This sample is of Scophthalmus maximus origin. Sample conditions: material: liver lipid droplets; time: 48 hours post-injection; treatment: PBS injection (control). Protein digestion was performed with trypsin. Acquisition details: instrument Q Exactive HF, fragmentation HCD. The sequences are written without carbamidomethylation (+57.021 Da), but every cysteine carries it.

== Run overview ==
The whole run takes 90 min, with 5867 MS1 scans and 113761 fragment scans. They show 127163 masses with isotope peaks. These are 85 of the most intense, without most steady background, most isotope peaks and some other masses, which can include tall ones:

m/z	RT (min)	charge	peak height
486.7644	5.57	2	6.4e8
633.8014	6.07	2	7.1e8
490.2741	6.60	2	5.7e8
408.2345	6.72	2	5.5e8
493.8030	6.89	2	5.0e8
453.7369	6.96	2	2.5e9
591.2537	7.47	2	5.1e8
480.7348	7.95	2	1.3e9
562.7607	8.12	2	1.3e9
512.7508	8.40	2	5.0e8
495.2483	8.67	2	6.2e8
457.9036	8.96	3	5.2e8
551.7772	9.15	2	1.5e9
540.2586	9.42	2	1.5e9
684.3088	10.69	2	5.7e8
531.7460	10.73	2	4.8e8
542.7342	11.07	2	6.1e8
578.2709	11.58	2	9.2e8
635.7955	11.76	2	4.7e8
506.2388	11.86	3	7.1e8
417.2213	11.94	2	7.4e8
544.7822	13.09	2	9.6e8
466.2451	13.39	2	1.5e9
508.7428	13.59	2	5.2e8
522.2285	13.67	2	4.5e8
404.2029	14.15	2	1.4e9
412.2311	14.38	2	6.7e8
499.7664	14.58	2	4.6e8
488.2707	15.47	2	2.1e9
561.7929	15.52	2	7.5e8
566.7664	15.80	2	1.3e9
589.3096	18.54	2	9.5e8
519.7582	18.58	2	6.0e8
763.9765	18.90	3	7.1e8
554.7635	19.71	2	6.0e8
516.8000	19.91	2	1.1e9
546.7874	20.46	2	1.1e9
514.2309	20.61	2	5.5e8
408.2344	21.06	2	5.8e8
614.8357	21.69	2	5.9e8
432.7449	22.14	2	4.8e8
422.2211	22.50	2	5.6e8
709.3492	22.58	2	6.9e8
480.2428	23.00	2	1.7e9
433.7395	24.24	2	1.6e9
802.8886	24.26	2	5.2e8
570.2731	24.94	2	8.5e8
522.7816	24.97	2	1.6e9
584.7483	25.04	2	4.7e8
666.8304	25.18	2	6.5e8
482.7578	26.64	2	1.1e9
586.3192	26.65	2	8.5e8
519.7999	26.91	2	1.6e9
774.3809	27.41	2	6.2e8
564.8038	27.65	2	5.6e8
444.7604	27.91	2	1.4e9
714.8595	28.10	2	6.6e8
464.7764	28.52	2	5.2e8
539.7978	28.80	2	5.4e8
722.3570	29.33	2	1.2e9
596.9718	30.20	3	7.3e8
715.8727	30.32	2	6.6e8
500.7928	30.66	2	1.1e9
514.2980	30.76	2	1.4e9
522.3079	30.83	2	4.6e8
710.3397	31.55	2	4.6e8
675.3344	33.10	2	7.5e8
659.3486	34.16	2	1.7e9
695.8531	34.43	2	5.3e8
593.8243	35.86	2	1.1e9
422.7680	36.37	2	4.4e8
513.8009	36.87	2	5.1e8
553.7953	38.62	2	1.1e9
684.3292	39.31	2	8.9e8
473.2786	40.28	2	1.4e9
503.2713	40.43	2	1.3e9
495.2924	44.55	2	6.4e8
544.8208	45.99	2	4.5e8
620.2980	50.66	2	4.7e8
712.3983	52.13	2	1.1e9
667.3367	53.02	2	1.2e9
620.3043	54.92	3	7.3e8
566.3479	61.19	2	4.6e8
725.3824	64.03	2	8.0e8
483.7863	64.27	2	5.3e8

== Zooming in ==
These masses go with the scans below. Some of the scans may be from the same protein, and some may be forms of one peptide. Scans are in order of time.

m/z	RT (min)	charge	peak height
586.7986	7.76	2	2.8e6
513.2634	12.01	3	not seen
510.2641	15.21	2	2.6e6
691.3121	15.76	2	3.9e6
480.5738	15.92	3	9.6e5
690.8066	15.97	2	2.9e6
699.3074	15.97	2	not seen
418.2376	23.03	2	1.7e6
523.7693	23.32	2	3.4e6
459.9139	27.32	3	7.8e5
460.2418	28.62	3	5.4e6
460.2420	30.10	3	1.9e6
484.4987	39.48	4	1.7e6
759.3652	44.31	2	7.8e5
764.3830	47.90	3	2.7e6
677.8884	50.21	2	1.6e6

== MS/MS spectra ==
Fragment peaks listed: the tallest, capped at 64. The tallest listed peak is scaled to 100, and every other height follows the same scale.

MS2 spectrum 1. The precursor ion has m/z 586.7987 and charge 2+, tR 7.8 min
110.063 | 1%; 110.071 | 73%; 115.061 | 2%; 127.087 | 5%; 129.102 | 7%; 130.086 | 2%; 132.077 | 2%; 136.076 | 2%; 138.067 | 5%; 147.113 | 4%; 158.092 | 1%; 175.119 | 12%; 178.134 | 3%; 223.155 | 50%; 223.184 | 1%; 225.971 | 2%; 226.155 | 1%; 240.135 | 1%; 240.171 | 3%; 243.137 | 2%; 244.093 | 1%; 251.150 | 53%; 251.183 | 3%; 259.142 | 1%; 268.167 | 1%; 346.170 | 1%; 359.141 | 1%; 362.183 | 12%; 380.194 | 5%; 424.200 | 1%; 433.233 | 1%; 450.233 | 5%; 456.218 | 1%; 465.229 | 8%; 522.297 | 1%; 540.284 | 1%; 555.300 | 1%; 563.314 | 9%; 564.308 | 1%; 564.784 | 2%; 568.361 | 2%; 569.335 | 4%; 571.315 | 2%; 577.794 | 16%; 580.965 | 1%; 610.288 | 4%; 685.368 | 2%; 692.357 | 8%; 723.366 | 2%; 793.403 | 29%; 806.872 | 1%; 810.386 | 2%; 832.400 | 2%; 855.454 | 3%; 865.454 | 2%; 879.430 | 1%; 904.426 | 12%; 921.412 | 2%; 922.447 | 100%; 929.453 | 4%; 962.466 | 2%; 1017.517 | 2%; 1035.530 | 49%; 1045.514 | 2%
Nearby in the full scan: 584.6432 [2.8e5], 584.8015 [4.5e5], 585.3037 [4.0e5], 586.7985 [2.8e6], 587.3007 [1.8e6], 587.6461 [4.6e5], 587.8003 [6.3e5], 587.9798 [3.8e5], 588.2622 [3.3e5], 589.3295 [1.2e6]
Fragment ions: 922.447 y_8 | 110.071 H immonium | 251.150 b_2 | 223.155 a_2 | 1035.530 y_9 | 793.403 y_7 | 577.794 parent-H2O(2+) | 175.119 y_1 | 362.183 b_6(2+) | 563.314 y_5 | 692.357 y_6 | 380.194 b_3 | 450.233 y_4 | 610.288 b_5 | 1017.517 y_9-H2O | 723.366 b_6 | 158.092 y_1-NH3 | 259.142 y_2-NH3 | 346.170 y_3-NH3
Leading candidate: HLETELSSTR (0.99)
Protein: FHA domain-containing protein (slmapa, A0A8D2ZMX1)

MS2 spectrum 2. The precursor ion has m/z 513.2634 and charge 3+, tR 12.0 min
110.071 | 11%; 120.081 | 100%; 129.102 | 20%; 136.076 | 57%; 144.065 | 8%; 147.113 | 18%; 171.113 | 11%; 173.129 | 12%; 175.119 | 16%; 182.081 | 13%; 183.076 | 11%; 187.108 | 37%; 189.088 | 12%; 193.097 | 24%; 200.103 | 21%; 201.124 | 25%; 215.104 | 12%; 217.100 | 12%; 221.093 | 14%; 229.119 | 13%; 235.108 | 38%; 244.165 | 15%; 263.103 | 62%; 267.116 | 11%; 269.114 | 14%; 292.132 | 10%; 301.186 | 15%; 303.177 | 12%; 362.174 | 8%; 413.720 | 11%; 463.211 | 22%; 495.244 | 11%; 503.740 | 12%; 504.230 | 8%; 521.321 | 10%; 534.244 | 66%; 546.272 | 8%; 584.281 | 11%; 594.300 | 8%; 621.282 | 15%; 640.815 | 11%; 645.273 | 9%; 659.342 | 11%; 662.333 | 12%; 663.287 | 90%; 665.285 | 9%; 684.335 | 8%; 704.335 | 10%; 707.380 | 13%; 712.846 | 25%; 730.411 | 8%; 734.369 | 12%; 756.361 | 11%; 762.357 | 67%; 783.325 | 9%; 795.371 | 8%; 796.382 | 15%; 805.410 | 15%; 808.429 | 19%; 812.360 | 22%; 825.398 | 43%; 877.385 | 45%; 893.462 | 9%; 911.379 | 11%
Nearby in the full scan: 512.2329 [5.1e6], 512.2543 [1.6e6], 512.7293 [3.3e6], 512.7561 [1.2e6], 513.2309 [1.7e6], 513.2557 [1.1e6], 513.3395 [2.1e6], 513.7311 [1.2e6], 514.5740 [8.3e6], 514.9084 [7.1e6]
Fragment ions: 712.846 y_13(2+) | 175.119 y_1 | 303.177 y_3 | 659.342 y_6 | 110.071 H immonium | 640.815 y_11(2+) | 171.113 b_2 | 584.281 y_10(2+) | 704.335 y_13-NH3(2+) | 684.335 y_12(2+) | 546.272 y_5
Leading candidate: LGSLENQHLQDAGR (0.90)
Protein: FHA domain-containing protein (slmapa, A0A8D2ZMX1)

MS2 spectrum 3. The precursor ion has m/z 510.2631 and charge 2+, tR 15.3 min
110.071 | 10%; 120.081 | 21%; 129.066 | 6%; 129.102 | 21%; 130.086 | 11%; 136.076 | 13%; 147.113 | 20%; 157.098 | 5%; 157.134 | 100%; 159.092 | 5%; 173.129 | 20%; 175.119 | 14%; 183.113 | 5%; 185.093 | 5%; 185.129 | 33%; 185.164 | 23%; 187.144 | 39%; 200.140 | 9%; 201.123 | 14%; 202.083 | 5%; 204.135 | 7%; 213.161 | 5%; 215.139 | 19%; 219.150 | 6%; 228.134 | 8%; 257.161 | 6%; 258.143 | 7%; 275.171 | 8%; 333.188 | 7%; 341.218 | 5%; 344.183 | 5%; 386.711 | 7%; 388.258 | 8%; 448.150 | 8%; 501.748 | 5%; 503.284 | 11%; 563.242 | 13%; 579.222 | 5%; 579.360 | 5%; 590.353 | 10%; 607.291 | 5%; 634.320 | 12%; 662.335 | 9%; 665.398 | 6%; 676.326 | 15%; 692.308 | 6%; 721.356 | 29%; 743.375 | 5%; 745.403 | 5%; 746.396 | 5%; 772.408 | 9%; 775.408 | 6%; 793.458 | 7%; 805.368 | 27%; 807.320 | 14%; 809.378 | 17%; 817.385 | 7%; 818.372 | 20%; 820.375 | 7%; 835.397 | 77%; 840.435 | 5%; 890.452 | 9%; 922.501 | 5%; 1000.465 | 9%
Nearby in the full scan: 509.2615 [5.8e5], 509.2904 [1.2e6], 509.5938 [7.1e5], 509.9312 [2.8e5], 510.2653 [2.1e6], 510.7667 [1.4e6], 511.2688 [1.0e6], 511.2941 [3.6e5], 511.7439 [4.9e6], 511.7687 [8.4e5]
Fragment ions: 157.134 a_2 | 835.397 y_7 | 185.129 b_2 | 721.356 y_6 | 129.102 y_1-H2O | 818.372 y_7-NH3 | 147.113 y_1 | 634.320 y_5 | 130.086 y_1-NH3 | 503.284 y_4 | 200.140 internal LN-CO | 228.134 internal LN | 275.171 y_2 | 388.258 y_3 | 448.150 internal NSMD | 258.143 y_2-NH3 | 817.385 y_7-H2O | 257.161 y_2-H2O | 202.083 internal NS | 501.748 parent-NH3(2+)
Leading candidate: ALNSMDLQK (0.99)
Protein: Charged multivesicular body protein 1A (chmp1a, A0A6A4T6M4)

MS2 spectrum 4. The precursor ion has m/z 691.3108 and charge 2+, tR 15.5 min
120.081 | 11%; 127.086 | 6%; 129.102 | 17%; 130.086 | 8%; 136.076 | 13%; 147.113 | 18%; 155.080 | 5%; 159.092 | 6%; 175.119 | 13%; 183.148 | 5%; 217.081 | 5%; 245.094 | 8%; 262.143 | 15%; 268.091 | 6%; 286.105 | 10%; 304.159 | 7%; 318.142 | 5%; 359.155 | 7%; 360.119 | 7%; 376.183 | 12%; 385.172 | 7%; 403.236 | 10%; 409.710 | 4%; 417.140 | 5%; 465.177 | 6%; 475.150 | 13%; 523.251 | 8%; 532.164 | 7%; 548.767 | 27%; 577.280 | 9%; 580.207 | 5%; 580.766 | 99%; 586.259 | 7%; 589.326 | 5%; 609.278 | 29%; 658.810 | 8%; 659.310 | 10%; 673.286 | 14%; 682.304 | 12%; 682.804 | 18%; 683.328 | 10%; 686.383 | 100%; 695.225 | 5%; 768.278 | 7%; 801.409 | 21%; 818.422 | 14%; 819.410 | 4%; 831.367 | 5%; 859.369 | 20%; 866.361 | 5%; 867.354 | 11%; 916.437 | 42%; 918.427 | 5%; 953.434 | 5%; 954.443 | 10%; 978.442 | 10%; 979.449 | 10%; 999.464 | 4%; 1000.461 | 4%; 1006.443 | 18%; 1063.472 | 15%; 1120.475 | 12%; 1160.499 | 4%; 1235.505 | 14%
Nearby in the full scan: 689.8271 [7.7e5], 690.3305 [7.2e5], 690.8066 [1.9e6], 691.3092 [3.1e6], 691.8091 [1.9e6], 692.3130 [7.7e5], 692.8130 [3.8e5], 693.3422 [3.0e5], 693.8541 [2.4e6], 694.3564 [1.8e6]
Fragment ions: 686.383 y_6 | 580.766 y_10(2+) | 916.437 y_8 | 609.278 y_11(2+) | 548.767 y_10-CH4SO(2+) | 801.409 y_7 | 1063.472 y_9 | 175.119 y_1 | 136.076 Y immonium | 475.150 internal PM[Oxidation]DD | 659.310 parent-CH4SO(2+) iso1 | 577.280 y_11-CH4SO(2+) | 245.094 internal PM[Oxidation] | 658.810 parent-CH4SO(2+) | 360.119 internal PM[Oxidation]D | 304.159 y_2 | 127.086 internal GP-CO | 465.177 b_4 | 589.326 y_5 | 580.207 b_5 | 155.080 internal GP | 318.142 b_3
Leading candidate: YGPM[Oxidation]DDPSVVER selected as M+1 (0.99)
Protein: Glutathione peroxidase (gpx4a, A0A8D3AND3)

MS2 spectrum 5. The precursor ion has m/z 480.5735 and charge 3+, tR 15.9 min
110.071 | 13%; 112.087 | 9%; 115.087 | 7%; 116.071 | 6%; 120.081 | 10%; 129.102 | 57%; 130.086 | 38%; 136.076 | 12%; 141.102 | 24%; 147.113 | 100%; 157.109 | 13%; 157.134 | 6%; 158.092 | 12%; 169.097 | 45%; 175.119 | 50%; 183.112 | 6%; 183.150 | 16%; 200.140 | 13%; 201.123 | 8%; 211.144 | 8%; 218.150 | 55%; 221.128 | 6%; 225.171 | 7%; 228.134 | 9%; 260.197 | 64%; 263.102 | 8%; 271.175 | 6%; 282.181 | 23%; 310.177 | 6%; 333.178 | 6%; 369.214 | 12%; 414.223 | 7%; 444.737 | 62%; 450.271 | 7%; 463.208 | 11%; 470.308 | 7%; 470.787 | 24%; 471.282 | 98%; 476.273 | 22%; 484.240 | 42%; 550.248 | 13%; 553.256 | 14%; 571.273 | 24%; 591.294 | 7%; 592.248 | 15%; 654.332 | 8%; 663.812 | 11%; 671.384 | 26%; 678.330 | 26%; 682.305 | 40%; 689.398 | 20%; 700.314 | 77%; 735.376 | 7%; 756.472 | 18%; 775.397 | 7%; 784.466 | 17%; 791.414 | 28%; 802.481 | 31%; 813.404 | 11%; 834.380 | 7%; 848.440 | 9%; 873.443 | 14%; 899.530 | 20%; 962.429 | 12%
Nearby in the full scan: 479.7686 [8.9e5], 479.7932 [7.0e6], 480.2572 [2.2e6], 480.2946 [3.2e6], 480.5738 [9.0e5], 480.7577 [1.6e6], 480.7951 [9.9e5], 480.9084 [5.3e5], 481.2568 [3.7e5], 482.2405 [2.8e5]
Fragment ions: 175.119 y_1 | 592.248 y_4 | 550.248 y_8(2+) | 110.071 H immonium | 157.109 y_1-H2O | 200.140 a_2 | 962.429 y_7 | 158.092 y_1-NH3 | 463.208 y_3 | 663.812 y_10(2+) | 228.134 b_2 | 112.087 R-NH3 immonium | 735.376 b_6 | 834.380 y_6
Leading candidate: LNIHQELEQCR (0.90)
Protein: FHA domain-containing protein (slmapa, A0A8D2ZMX1)

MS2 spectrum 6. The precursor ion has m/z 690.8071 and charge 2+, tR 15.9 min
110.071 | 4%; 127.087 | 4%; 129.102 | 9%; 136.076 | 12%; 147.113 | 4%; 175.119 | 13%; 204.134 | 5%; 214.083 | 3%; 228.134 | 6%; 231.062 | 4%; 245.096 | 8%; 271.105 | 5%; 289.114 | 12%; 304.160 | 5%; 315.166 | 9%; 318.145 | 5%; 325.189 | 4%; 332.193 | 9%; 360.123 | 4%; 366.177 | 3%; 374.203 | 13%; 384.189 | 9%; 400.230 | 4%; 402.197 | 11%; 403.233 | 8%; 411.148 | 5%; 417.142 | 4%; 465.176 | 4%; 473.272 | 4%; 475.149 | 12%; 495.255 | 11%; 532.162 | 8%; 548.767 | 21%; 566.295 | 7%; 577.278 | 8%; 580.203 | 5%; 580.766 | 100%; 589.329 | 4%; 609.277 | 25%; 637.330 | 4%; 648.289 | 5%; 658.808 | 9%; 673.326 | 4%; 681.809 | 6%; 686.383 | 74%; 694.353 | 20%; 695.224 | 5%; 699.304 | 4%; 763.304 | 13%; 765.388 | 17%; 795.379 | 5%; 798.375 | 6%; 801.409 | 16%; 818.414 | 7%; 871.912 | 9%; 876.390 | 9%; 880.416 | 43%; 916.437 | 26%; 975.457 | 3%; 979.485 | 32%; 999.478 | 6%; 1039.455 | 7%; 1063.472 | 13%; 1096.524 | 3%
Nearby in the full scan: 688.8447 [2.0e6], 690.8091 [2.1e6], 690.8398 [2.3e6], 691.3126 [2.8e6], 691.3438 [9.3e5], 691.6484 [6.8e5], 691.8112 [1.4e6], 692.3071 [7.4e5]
Fragment ions: 580.766 y_10(2+) | 686.383 y_6 | 916.437 y_8 | 609.277 y_11(2+) | 548.767 y_10-CH4SO(2+) | 801.409 y_7 | 175.119 y_1 | 1063.472 y_9 | 475.149 internal PM[Oxidation]DD | 136.076 Y immonium | 658.808 parent-CH4SO(2+) | 577.278 y_11-CH4SO(2+) | 245.096 internal PM[Oxidation] | 403.233 y_3 | 681.809 parent-H2O(2+) | 999.478 y_9-CH4SO | 304.160 y_2 | 318.145 b_3 | 580.203 b_5 | 231.062 internal DD | 465.176 b_4 | 417.142 internal GPM[Oxidation]D | 360.123 internal PM[Oxidation]D | 589.329 y_5 | 1096.524 y_10-CH4SO
Leading candidate: YGPM[Oxidation]DDPSVVER (0.99)
Protein: Glutathione peroxidase (gpx4a, A0A8D3AND3)

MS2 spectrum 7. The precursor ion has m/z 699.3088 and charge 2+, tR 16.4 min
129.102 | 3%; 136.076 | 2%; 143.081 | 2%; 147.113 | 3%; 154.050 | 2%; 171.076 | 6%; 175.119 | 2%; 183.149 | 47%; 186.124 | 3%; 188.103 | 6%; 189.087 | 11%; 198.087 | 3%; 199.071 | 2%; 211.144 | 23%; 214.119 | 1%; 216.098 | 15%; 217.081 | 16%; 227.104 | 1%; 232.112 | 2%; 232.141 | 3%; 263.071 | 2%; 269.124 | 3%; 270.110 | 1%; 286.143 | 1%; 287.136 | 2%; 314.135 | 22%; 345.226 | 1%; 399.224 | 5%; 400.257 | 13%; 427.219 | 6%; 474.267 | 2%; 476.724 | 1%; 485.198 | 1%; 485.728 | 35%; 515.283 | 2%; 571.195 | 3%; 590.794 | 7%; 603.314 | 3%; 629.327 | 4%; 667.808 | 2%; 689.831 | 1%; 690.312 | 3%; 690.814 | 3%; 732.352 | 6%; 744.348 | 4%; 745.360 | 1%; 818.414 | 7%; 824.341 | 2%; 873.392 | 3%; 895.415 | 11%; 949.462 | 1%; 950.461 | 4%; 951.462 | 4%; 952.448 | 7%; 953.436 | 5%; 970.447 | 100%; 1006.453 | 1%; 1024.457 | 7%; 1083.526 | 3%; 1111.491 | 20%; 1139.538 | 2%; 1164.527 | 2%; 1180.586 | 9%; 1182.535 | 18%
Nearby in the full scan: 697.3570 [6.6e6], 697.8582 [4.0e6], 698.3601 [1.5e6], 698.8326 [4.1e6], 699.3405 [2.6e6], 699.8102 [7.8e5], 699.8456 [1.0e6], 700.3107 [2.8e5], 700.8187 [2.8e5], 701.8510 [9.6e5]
Fragment ions: 1111.491 y_9 | 1182.535 y_10 | 216.098 b_2 | 895.415 y_7 | 1024.457 y_8 | 188.103 a_2 | 732.352 y_6 | 603.314 y_5 | 232.141 y_2 | 269.124 b_3-H2O | 198.087 b_2-H2O | 690.814 parent-H2O(2+) iso1 | 690.312 parent-H2O(2+) | 287.136 b_3 | 199.071 b_2-NH3 | 474.267 y_4 | 175.119 y_1 | 1164.527 y_10-H2O | 136.076 Y immonium | 1006.453 y_8-H2O | 270.110 b_3-NH3 | 485.198 b_5-H2O | 345.226 y_3
Leading candidate: NTASEYEEEIGR (0.90)
Protein: FHA domain-containing protein (slmapa, A0A8D2ZMX1)
Probable co-eluting peptide: SEPIPEDNDGPVK (2+), giving 147.113 y_1 | 217.081 b_2 | 314.135 b_3 | 400.257 y_4 | 427.219 b_4 | 515.283 y_5 | 629.327 y_6 | 744.348 y_7 | 873.392 y_8 | 970.447 y_9 | 1083.526 y_10 | 1180.586 y_11

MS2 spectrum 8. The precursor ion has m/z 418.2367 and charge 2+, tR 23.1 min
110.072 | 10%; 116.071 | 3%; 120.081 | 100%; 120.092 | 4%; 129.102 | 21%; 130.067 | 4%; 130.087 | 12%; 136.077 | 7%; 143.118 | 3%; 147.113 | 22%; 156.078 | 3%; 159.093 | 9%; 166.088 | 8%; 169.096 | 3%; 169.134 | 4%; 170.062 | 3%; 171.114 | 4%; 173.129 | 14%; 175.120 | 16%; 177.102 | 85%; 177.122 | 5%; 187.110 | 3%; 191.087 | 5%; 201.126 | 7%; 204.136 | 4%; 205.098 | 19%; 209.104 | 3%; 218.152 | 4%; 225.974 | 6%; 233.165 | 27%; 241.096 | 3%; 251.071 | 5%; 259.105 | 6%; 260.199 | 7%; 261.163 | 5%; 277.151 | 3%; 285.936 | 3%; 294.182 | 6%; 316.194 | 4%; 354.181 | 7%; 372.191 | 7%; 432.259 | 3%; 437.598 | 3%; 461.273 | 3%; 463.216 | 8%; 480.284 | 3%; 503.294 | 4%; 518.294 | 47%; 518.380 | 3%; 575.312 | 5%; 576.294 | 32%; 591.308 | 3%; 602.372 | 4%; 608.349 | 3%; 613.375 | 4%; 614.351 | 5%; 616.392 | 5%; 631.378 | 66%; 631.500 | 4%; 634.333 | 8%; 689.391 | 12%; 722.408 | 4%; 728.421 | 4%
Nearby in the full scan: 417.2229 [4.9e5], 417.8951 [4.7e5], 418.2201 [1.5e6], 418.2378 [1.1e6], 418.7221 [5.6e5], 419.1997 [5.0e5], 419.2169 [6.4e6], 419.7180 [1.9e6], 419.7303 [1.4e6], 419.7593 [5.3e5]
Fragment ions: 120.081 F immonium | 177.102 a_2 | 631.378 y_6 | 518.294 y_5 | 147.113 y_1 | 129.102 y_1-H2O | 205.098 b_2 | 173.129 internal SI-CO | 130.087 y_1-NH3 | 201.126 internal SI | 260.199 y_2 | 372.191 internal LGNS | 259.105 internal GNS | 614.351 y_6-NH3 | 171.114 internal LG | 316.194 y_6(2+) | 143.118 internal LG-CO | 461.273 y_4 | 241.096 internal GNS-H2O
Leading candidate: GFLGNSIK (0.80); alternatively none of these (0.20)
Protein: Glutathione peroxidase (gpx4a, A0A8D3AND3), if the peptide is right

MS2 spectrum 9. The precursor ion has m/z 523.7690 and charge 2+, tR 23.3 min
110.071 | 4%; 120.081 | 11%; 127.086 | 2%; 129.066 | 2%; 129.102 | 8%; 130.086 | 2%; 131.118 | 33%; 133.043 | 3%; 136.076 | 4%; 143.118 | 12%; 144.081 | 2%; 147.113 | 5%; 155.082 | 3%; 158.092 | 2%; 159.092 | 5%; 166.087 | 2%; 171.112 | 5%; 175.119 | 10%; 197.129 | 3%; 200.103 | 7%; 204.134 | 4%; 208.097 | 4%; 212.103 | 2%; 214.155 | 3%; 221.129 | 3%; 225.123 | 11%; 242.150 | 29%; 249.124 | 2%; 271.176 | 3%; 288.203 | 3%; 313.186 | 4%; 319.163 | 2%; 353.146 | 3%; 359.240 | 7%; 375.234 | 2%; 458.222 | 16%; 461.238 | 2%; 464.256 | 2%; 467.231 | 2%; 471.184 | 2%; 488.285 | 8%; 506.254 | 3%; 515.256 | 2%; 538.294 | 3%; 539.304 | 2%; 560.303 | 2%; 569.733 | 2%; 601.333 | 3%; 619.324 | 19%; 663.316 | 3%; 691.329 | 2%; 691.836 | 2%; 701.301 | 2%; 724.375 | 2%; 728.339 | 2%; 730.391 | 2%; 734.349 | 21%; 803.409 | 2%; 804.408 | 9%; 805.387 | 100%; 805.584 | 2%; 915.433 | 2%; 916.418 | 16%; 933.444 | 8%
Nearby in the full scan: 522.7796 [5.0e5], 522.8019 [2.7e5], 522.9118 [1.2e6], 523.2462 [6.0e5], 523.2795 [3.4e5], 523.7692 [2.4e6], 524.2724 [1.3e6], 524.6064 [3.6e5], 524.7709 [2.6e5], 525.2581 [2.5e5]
Fragment ions: 805.387 y_7 | 242.150 b_2 | 734.349 y_6 | 619.324 y_5 | 916.418 y_8-NH3 | 458.222 y_8-H2O(2+) | 225.123 b_2-NH3 | 175.119 y_1 | 488.285 y_4 | 933.444 y_8 | 200.103 internal QA | 359.240 y_3 | 313.186 b_3 | 214.155 a_2 | 271.176 y_2-NH3 | 288.203 y_2 | 467.231 y_8(2+) | 515.256 parent-NH3(2+) | 915.433 y_8-H2O | 158.092 y_1-NH3
Leading candidate: LQADMEALR (0.99)
Protein: FHA domain-containing protein (slmapa, A0A8D2ZMX1)

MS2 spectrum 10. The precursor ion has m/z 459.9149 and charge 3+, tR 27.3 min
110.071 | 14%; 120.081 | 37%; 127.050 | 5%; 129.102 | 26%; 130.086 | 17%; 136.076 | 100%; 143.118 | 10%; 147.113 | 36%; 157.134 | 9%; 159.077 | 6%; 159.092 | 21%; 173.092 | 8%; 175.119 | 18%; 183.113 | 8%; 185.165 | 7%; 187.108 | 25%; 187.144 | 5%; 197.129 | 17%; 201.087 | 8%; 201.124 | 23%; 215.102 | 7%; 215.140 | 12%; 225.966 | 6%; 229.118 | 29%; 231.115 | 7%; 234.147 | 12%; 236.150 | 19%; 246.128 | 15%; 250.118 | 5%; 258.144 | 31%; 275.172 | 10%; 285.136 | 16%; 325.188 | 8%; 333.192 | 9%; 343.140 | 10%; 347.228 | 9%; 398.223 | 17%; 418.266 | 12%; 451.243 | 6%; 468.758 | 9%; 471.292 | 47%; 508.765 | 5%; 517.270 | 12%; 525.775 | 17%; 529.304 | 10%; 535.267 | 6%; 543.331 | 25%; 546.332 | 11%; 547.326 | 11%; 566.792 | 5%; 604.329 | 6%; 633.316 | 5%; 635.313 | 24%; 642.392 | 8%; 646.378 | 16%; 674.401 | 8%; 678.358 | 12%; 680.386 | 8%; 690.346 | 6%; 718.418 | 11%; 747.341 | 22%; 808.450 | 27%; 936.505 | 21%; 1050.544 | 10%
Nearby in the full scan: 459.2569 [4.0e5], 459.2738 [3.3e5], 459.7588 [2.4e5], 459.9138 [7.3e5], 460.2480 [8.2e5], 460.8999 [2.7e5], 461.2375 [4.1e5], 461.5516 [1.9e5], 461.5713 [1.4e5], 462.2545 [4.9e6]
Fragment ions: 147.113 y_1 | 229.118 b_2 | 808.450 y_7 | 129.102 y_1-H2O | 543.331 y_4 | 201.124 a_2 | 159.092 W immonium | 936.505 y_9 | 130.086 y_1-NH3 | 525.775 y_10(2+) | 110.071 H immonium | 517.270 y_10-NH3(2+) | 1050.544 y_10 | 468.758 y_9(2+) | 333.192 y_2 | 680.386 y_5 | 566.792 y_11-NH3(2+)
Leading candidate: IDVNGAGAHPLWK (0.99)
Protein: Glutathione peroxidase (gpx4a, A0A8D3AND3)

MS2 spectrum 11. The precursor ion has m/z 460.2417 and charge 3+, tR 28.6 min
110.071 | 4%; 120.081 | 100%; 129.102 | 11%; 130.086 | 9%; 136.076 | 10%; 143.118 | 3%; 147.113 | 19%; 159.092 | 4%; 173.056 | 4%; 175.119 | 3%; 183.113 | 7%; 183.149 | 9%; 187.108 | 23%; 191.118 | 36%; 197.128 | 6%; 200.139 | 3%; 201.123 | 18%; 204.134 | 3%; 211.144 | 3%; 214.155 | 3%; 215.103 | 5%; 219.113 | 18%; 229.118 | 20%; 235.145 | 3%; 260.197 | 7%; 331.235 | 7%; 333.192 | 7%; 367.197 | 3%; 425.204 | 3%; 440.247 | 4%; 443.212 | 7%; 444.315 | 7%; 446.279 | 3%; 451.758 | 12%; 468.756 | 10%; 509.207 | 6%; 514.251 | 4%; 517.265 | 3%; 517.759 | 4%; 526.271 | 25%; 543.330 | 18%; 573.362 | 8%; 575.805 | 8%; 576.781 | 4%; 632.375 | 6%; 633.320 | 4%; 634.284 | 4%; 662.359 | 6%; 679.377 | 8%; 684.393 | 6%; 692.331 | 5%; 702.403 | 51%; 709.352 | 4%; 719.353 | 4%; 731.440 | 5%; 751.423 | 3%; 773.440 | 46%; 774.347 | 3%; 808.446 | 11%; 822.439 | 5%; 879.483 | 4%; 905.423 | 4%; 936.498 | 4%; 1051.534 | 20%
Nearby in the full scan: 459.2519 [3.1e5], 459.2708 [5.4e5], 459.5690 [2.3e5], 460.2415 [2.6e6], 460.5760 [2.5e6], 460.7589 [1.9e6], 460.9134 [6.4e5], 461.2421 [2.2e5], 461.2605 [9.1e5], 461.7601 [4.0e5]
Against scan 10, the neutral mass is about 0.98 Da heavier. Shared peaks include scan 10's b_2, y_1, y_2, y_4, y_7, y_9 and y_9(2+). Moved by the same mass, divided by the ion's charge: that scan's y_10 to 1051.534, y_10(2+) to 526.271.
Fragment ions: 526.271 y_10(2+) | 1051.534 y_10 | 229.118 b_2 | 147.113 y_1 | 543.330 y_4 | 201.123 a_2 | 129.102 y_1-H2O | 808.446 y_7 | 468.756 y_9(2+) | 130.086 y_1-NH3 | 575.805 y_11(2+) | 443.212 b_4 | 333.192 y_2 | 633.320 y_12(2+) | 936.498 y_9 | 159.092 W immonium | 440.247 y_8(2+) | 517.759 y_10-NH3(2+) | 110.071 H immonium | 879.483 y_8 | 425.204 b_4-H2O | 446.279 y_3 | 751.423 y_6
Leading candidate: IDVN[Deamidated]GAGAHPLWK (0.99)
Protein: Glutathione peroxidase (gpx4a, A0A8D3AND3)

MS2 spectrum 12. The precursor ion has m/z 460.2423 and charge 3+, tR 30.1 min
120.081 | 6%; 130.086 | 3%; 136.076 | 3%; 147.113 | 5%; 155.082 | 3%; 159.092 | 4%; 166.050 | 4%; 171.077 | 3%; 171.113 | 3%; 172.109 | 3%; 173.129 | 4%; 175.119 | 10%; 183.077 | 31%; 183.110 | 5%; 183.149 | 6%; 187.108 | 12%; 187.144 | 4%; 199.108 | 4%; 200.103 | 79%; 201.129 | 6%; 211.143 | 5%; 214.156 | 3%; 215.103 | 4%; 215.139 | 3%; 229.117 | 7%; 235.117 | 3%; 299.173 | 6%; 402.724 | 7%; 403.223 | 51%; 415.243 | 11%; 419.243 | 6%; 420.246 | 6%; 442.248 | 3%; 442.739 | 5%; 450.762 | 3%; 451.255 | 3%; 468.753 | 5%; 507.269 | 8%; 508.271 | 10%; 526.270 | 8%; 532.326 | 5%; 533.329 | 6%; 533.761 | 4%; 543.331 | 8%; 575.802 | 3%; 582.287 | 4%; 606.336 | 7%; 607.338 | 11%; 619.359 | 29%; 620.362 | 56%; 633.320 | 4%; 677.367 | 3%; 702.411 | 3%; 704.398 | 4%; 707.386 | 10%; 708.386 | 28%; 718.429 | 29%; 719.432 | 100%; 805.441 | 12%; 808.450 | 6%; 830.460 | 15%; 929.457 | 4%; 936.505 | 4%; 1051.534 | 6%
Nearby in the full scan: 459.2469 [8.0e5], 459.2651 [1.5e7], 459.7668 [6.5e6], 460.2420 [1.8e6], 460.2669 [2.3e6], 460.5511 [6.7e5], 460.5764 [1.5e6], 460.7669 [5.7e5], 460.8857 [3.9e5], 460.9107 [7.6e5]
The same precursor as scan 11, but 2 min later. Recurring here: that scan's y_4, y_7, y_9, y_9(2+), y_10, y_10(2+), y_11(2+) and y_12(2+).
Fragment ions: 526.270 y_10(2+) | 543.331 y_4 | 229.117 b_2 | 808.450 y_7 | 1051.534 y_10 | 147.113 y_1 | 468.753 y_9(2+) | 936.505 y_9 | 159.092 W immonium | 633.320 y_12(2+) | 130.086 y_1-NH3 | 575.802 y_11(2+)
Leading candidate: IDVN[Deamidated]GAGAHPLWK (0.90)
Protein: Glutathione peroxidase (gpx4a, A0A8D3AND3)

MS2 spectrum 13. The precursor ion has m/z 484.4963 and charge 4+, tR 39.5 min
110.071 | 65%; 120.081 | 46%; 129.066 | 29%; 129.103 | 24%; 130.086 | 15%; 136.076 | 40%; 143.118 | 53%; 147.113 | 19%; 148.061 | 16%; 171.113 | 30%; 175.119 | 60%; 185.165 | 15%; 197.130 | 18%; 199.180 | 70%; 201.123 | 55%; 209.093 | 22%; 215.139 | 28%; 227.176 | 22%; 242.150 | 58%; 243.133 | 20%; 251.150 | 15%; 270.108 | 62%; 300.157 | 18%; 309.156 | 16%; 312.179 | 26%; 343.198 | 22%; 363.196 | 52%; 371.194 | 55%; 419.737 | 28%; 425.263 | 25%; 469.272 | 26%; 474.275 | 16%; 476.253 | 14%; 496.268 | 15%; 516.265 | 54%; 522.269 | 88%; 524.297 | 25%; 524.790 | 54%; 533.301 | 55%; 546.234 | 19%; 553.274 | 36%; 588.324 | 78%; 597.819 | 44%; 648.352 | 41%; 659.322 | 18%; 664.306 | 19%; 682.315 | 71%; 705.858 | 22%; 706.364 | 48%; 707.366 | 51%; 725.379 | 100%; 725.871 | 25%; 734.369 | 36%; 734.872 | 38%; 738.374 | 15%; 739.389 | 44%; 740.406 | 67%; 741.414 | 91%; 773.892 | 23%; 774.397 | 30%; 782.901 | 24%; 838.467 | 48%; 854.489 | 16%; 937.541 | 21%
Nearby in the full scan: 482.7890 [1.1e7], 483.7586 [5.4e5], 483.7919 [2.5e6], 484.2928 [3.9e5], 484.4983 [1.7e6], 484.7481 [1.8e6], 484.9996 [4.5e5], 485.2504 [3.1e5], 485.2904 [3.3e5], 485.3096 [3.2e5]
Fragment ions: 725.379 y_5 | 522.269 y_13(3+) | 588.324 y_4 | 110.071 H immonium | 270.108 internal PGD | 175.119 y_1 | 242.150 b_3 | 533.301 y_8(2+) | 371.194 b_4 | 524.790 y_8-NH3(2+) | 143.118 internal GL-CO | 363.196 y_5(2+) | 838.467 y_6 | 597.819 y_9(2+) | 648.352 y_10(2+) | 136.076 Y immonium | 734.872 y_12(2+) iso1 | 734.369 y_12(2+) | 774.397 y_13-NH3(2+) | 171.113 internal GL | 129.066 b_2 | 419.737 y_6(2+) | 215.139 internal LE-CO | 469.272 y_7(2+) | 312.179 y_2 | 425.263 y_3 | 782.901 y_13(2+) | 773.892 y_13-H2O(2+) | 343.198 a_4 | 705.858 y_11(2+) | 937.541 y_7 | 243.133 internal LE | 300.157 internal GLE | 251.150 internal IH
Leading candidate: AGLEPGDTEQVIHYLHR (0.99)
Protein: FHA domain-containing protein (slmapa, A0A8D2ZMX1)

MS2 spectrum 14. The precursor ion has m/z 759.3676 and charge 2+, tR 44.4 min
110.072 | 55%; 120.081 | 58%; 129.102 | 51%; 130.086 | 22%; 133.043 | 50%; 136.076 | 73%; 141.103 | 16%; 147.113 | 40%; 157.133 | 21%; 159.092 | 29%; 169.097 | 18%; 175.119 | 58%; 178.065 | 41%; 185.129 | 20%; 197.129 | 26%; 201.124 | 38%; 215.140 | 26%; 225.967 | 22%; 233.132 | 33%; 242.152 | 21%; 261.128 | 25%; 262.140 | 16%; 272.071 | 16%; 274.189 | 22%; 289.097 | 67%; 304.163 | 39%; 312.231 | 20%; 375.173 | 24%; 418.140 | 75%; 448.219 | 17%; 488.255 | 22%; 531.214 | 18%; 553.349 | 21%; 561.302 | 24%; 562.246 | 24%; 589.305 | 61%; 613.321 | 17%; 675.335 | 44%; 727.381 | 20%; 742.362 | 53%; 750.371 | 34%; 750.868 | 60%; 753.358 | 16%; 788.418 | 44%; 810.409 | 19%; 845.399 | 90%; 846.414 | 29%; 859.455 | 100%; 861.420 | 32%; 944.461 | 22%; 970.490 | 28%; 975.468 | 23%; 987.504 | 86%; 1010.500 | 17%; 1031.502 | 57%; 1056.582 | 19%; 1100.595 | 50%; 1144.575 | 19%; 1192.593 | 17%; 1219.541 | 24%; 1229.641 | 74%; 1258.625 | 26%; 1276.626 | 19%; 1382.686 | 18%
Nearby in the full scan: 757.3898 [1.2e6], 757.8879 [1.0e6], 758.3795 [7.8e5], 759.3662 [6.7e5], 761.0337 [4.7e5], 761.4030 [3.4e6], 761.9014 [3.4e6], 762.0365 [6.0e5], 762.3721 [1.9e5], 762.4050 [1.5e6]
Fragment ions: 859.455 y_7 | 987.504 y_8 | 418.140 b_3 | 1229.641 y_10 | 289.097 b_2 | 750.868 parent-H2O(2+) iso1 | 175.119 y_1 | 1100.595 y_9 | 133.043 a_1 | 675.335 y_5 | 788.418 y_6 | 304.163 y_2 | 750.371 parent-H2O(2+) | 970.490 y_8-NH3 | 562.246 y_4 | 272.071 b_2-NH3
Leading candidate: CQELQALLEEER (0.99)
Protein: FHA domain-containing protein (slmapa, A0A8D2ZMX1)

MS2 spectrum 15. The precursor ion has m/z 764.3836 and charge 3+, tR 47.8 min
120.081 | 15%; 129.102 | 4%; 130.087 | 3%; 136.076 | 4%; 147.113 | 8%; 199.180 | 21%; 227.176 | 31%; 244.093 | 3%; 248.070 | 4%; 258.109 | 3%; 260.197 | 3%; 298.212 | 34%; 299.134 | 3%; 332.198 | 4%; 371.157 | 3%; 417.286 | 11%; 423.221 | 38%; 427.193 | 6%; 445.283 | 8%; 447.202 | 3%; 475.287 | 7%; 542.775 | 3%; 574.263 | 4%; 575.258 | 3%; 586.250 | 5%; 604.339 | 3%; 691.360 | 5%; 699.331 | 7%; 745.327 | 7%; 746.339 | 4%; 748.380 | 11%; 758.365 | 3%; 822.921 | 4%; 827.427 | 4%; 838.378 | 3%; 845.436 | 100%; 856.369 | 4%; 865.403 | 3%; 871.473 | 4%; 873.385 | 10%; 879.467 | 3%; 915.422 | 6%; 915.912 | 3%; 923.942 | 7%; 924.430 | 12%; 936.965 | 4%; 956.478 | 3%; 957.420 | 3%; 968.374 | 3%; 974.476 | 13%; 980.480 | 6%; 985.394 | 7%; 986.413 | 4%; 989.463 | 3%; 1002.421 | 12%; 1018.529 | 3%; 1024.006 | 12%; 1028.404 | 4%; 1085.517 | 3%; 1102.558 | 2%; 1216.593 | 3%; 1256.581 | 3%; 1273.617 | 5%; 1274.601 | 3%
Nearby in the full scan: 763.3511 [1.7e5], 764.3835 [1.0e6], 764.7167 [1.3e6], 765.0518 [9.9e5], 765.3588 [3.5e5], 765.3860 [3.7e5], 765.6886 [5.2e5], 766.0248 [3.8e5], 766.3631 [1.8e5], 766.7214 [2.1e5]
Fragment ions: 845.436 y_8 | 423.221 y_8(2+) | 298.212 b_3 | 227.176 b_2 | 199.180 a_2 | 120.081 F immonium | 974.476 y_9 | 417.286 a_4 | 748.380 y_7 | 445.283 b_4 | 147.113 y_1 | 475.287 y_4 | 923.942 y_17(2+) | 915.422 y_17-NH3(2+) | 427.193 internal PSNQ | 586.250 internal PGSESQ | 1273.617 y_12 | 691.360 y_6 | 129.102 y_1-H2O | 332.198 internal LAF | 574.263 internal PSNQF | 827.427 y_8-H2O | 871.473 b_8 | 1018.529 b_9 | 956.478 y_9-H2O | 542.775 y_10-H2O(2+) | 299.134 internal PSN | 1085.517 y_10-NH3 | 1256.581 y_12-NH3 | 447.202 internal NQFG | 130.087 y_1-NH3 | 371.157 internal EPGS | 258.109 internal QE | 260.197 y_2 | 604.339 y_5 | 758.365 parent-H2O(3+) | 1216.593 y_11 | 1102.558 y_10
Leading candidate: ILAFPSNQFGNQEPGSESQIK (0.99)
Protein: Glutathione peroxidase (gpx4a, A0A8D3AND3)

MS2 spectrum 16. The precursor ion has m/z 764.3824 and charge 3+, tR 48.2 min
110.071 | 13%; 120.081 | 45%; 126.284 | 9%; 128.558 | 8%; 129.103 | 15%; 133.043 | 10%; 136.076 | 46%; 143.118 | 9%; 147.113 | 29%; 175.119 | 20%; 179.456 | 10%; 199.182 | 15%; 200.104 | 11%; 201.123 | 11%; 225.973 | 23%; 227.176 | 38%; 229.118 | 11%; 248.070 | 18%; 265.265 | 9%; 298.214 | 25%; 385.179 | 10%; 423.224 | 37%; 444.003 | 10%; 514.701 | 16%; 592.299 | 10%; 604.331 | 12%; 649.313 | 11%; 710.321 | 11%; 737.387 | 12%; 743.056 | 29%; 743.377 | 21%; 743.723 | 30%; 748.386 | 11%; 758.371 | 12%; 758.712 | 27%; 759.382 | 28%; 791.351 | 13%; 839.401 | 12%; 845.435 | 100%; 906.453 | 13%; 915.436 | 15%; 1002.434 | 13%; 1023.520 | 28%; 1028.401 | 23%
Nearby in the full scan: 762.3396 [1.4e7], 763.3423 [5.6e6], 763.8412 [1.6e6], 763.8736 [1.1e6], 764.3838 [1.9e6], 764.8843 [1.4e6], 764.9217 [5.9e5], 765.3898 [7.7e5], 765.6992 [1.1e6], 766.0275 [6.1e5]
The same precursor as scan 15 and at about the same time. Recurring here: that scan's b_2, b_3, y_1, y_5, y_7, y_8 and y_8(2+).
Fragment ions: 845.435 y_8 | 120.081 F immonium | 227.176 b_2 | 423.224 y_8(2+) | 147.113 y_1 | 758.712 parent-NH3(3+) | 298.214 b_3 | 129.103 y_1-H2O | 199.182 a_2 | 604.331 y_5 | 748.386 y_7
Leading candidate: ILAFPSNQFGNQEPGSESQIK (0.90)
Protein: Glutathione peroxidase (gpx4a, A0A8D3AND3)

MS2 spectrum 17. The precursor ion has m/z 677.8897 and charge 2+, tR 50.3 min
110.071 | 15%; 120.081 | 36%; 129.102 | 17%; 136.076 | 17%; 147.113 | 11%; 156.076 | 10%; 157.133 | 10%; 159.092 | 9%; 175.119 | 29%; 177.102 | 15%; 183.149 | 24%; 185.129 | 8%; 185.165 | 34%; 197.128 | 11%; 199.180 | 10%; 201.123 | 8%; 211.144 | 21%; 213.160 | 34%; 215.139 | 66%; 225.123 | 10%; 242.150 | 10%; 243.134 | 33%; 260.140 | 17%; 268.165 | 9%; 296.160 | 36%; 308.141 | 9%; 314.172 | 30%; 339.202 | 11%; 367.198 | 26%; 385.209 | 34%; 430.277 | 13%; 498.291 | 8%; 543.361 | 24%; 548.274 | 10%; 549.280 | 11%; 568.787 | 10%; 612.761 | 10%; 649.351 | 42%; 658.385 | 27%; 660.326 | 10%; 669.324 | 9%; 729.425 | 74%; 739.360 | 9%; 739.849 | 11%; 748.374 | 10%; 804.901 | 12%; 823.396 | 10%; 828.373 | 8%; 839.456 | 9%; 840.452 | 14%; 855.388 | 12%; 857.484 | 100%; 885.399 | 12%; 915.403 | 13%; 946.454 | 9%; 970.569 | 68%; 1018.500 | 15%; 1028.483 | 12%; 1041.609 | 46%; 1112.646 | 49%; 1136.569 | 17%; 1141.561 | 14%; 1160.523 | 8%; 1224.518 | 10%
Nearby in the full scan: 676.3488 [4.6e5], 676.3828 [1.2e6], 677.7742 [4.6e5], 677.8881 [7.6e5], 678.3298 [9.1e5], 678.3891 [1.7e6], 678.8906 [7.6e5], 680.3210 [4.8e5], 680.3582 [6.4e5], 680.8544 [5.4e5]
Fragment ions: 857.484 y_8 | 729.425 y_7 | 970.569 y_9 | 215.139 a_2 | 1112.646 y_11 | 1041.609 y_10 | 296.160 b_3-H2O | 385.209 b_4 | 243.134 b_2 | 314.172 b_3 | 175.119 y_1 | 658.385 y_6 | 367.198 b_4-H2O | 543.361 y_5 | 840.452 y_8-NH3 | 430.277 y_4 | 225.123 b_2-H2O | 157.133 internal IA-CO | 242.150 internal LQ | 185.129 internal IA | 498.291 b_5
Leading candidate: EIAALQADLGVVR (0.99)
Protein: FHA domain-containing protein (slmapa, A0A8D2ZMX1)

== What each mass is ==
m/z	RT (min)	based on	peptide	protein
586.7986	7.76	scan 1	HLETELSSTR	slmapa
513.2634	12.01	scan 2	LGSLENQHLQDAGR	slmapa
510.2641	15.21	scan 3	ALNSMDLQK	chmp1a
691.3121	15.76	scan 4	YGPM[Oxidation]DDPSVVER selected as M+1	gpx4a
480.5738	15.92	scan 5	LNIHQELEQCR	slmapa
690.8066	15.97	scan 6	YGPM[Oxidation]DDPSVVER	gpx4a
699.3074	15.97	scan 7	NTASEYEEEIGR	slmapa
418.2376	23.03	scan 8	GFLGNSIK (uncertain)	gpx4a, if the peptide is right
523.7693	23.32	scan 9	LQADMEALR	slmapa
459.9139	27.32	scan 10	IDVNGAGAHPLWK	gpx4a
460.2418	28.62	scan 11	IDVN[Deamidated]GAGAHPLWK	gpx4a
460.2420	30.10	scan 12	IDVN[Deamidated]GAGAHPLWK	gpx4a
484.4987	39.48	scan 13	AGLEPGDTEQVIHYLHR	slmapa
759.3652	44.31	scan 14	CQELQALLEEER	slmapa
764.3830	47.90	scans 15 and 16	ILAFPSNQFGNQEPGSESQIK	gpx4a
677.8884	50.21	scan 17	EIAALQADLGVVR	slmapa

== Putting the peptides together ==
- Scans 1, 2, 5, 7, 9, 13, 14 and 17: 8 peptides of FHA domain-containing protein (slmapa, A0A8D2ZMX1). These scans cover residues 489-505, 521-532, 556-564, 602-614, 622-633, 685-694, 718-731 and 772-782 of its 853 residues.
- Scans 4, 6, 10, 11, 12, 15 and 16: 3 peptides of Glutathione peroxidase (gpx4a, A0A8D3AND3). These scans cover residues 94-114, 130-142 and 177-188 of its 194 residues. Scan 8 may belong here too.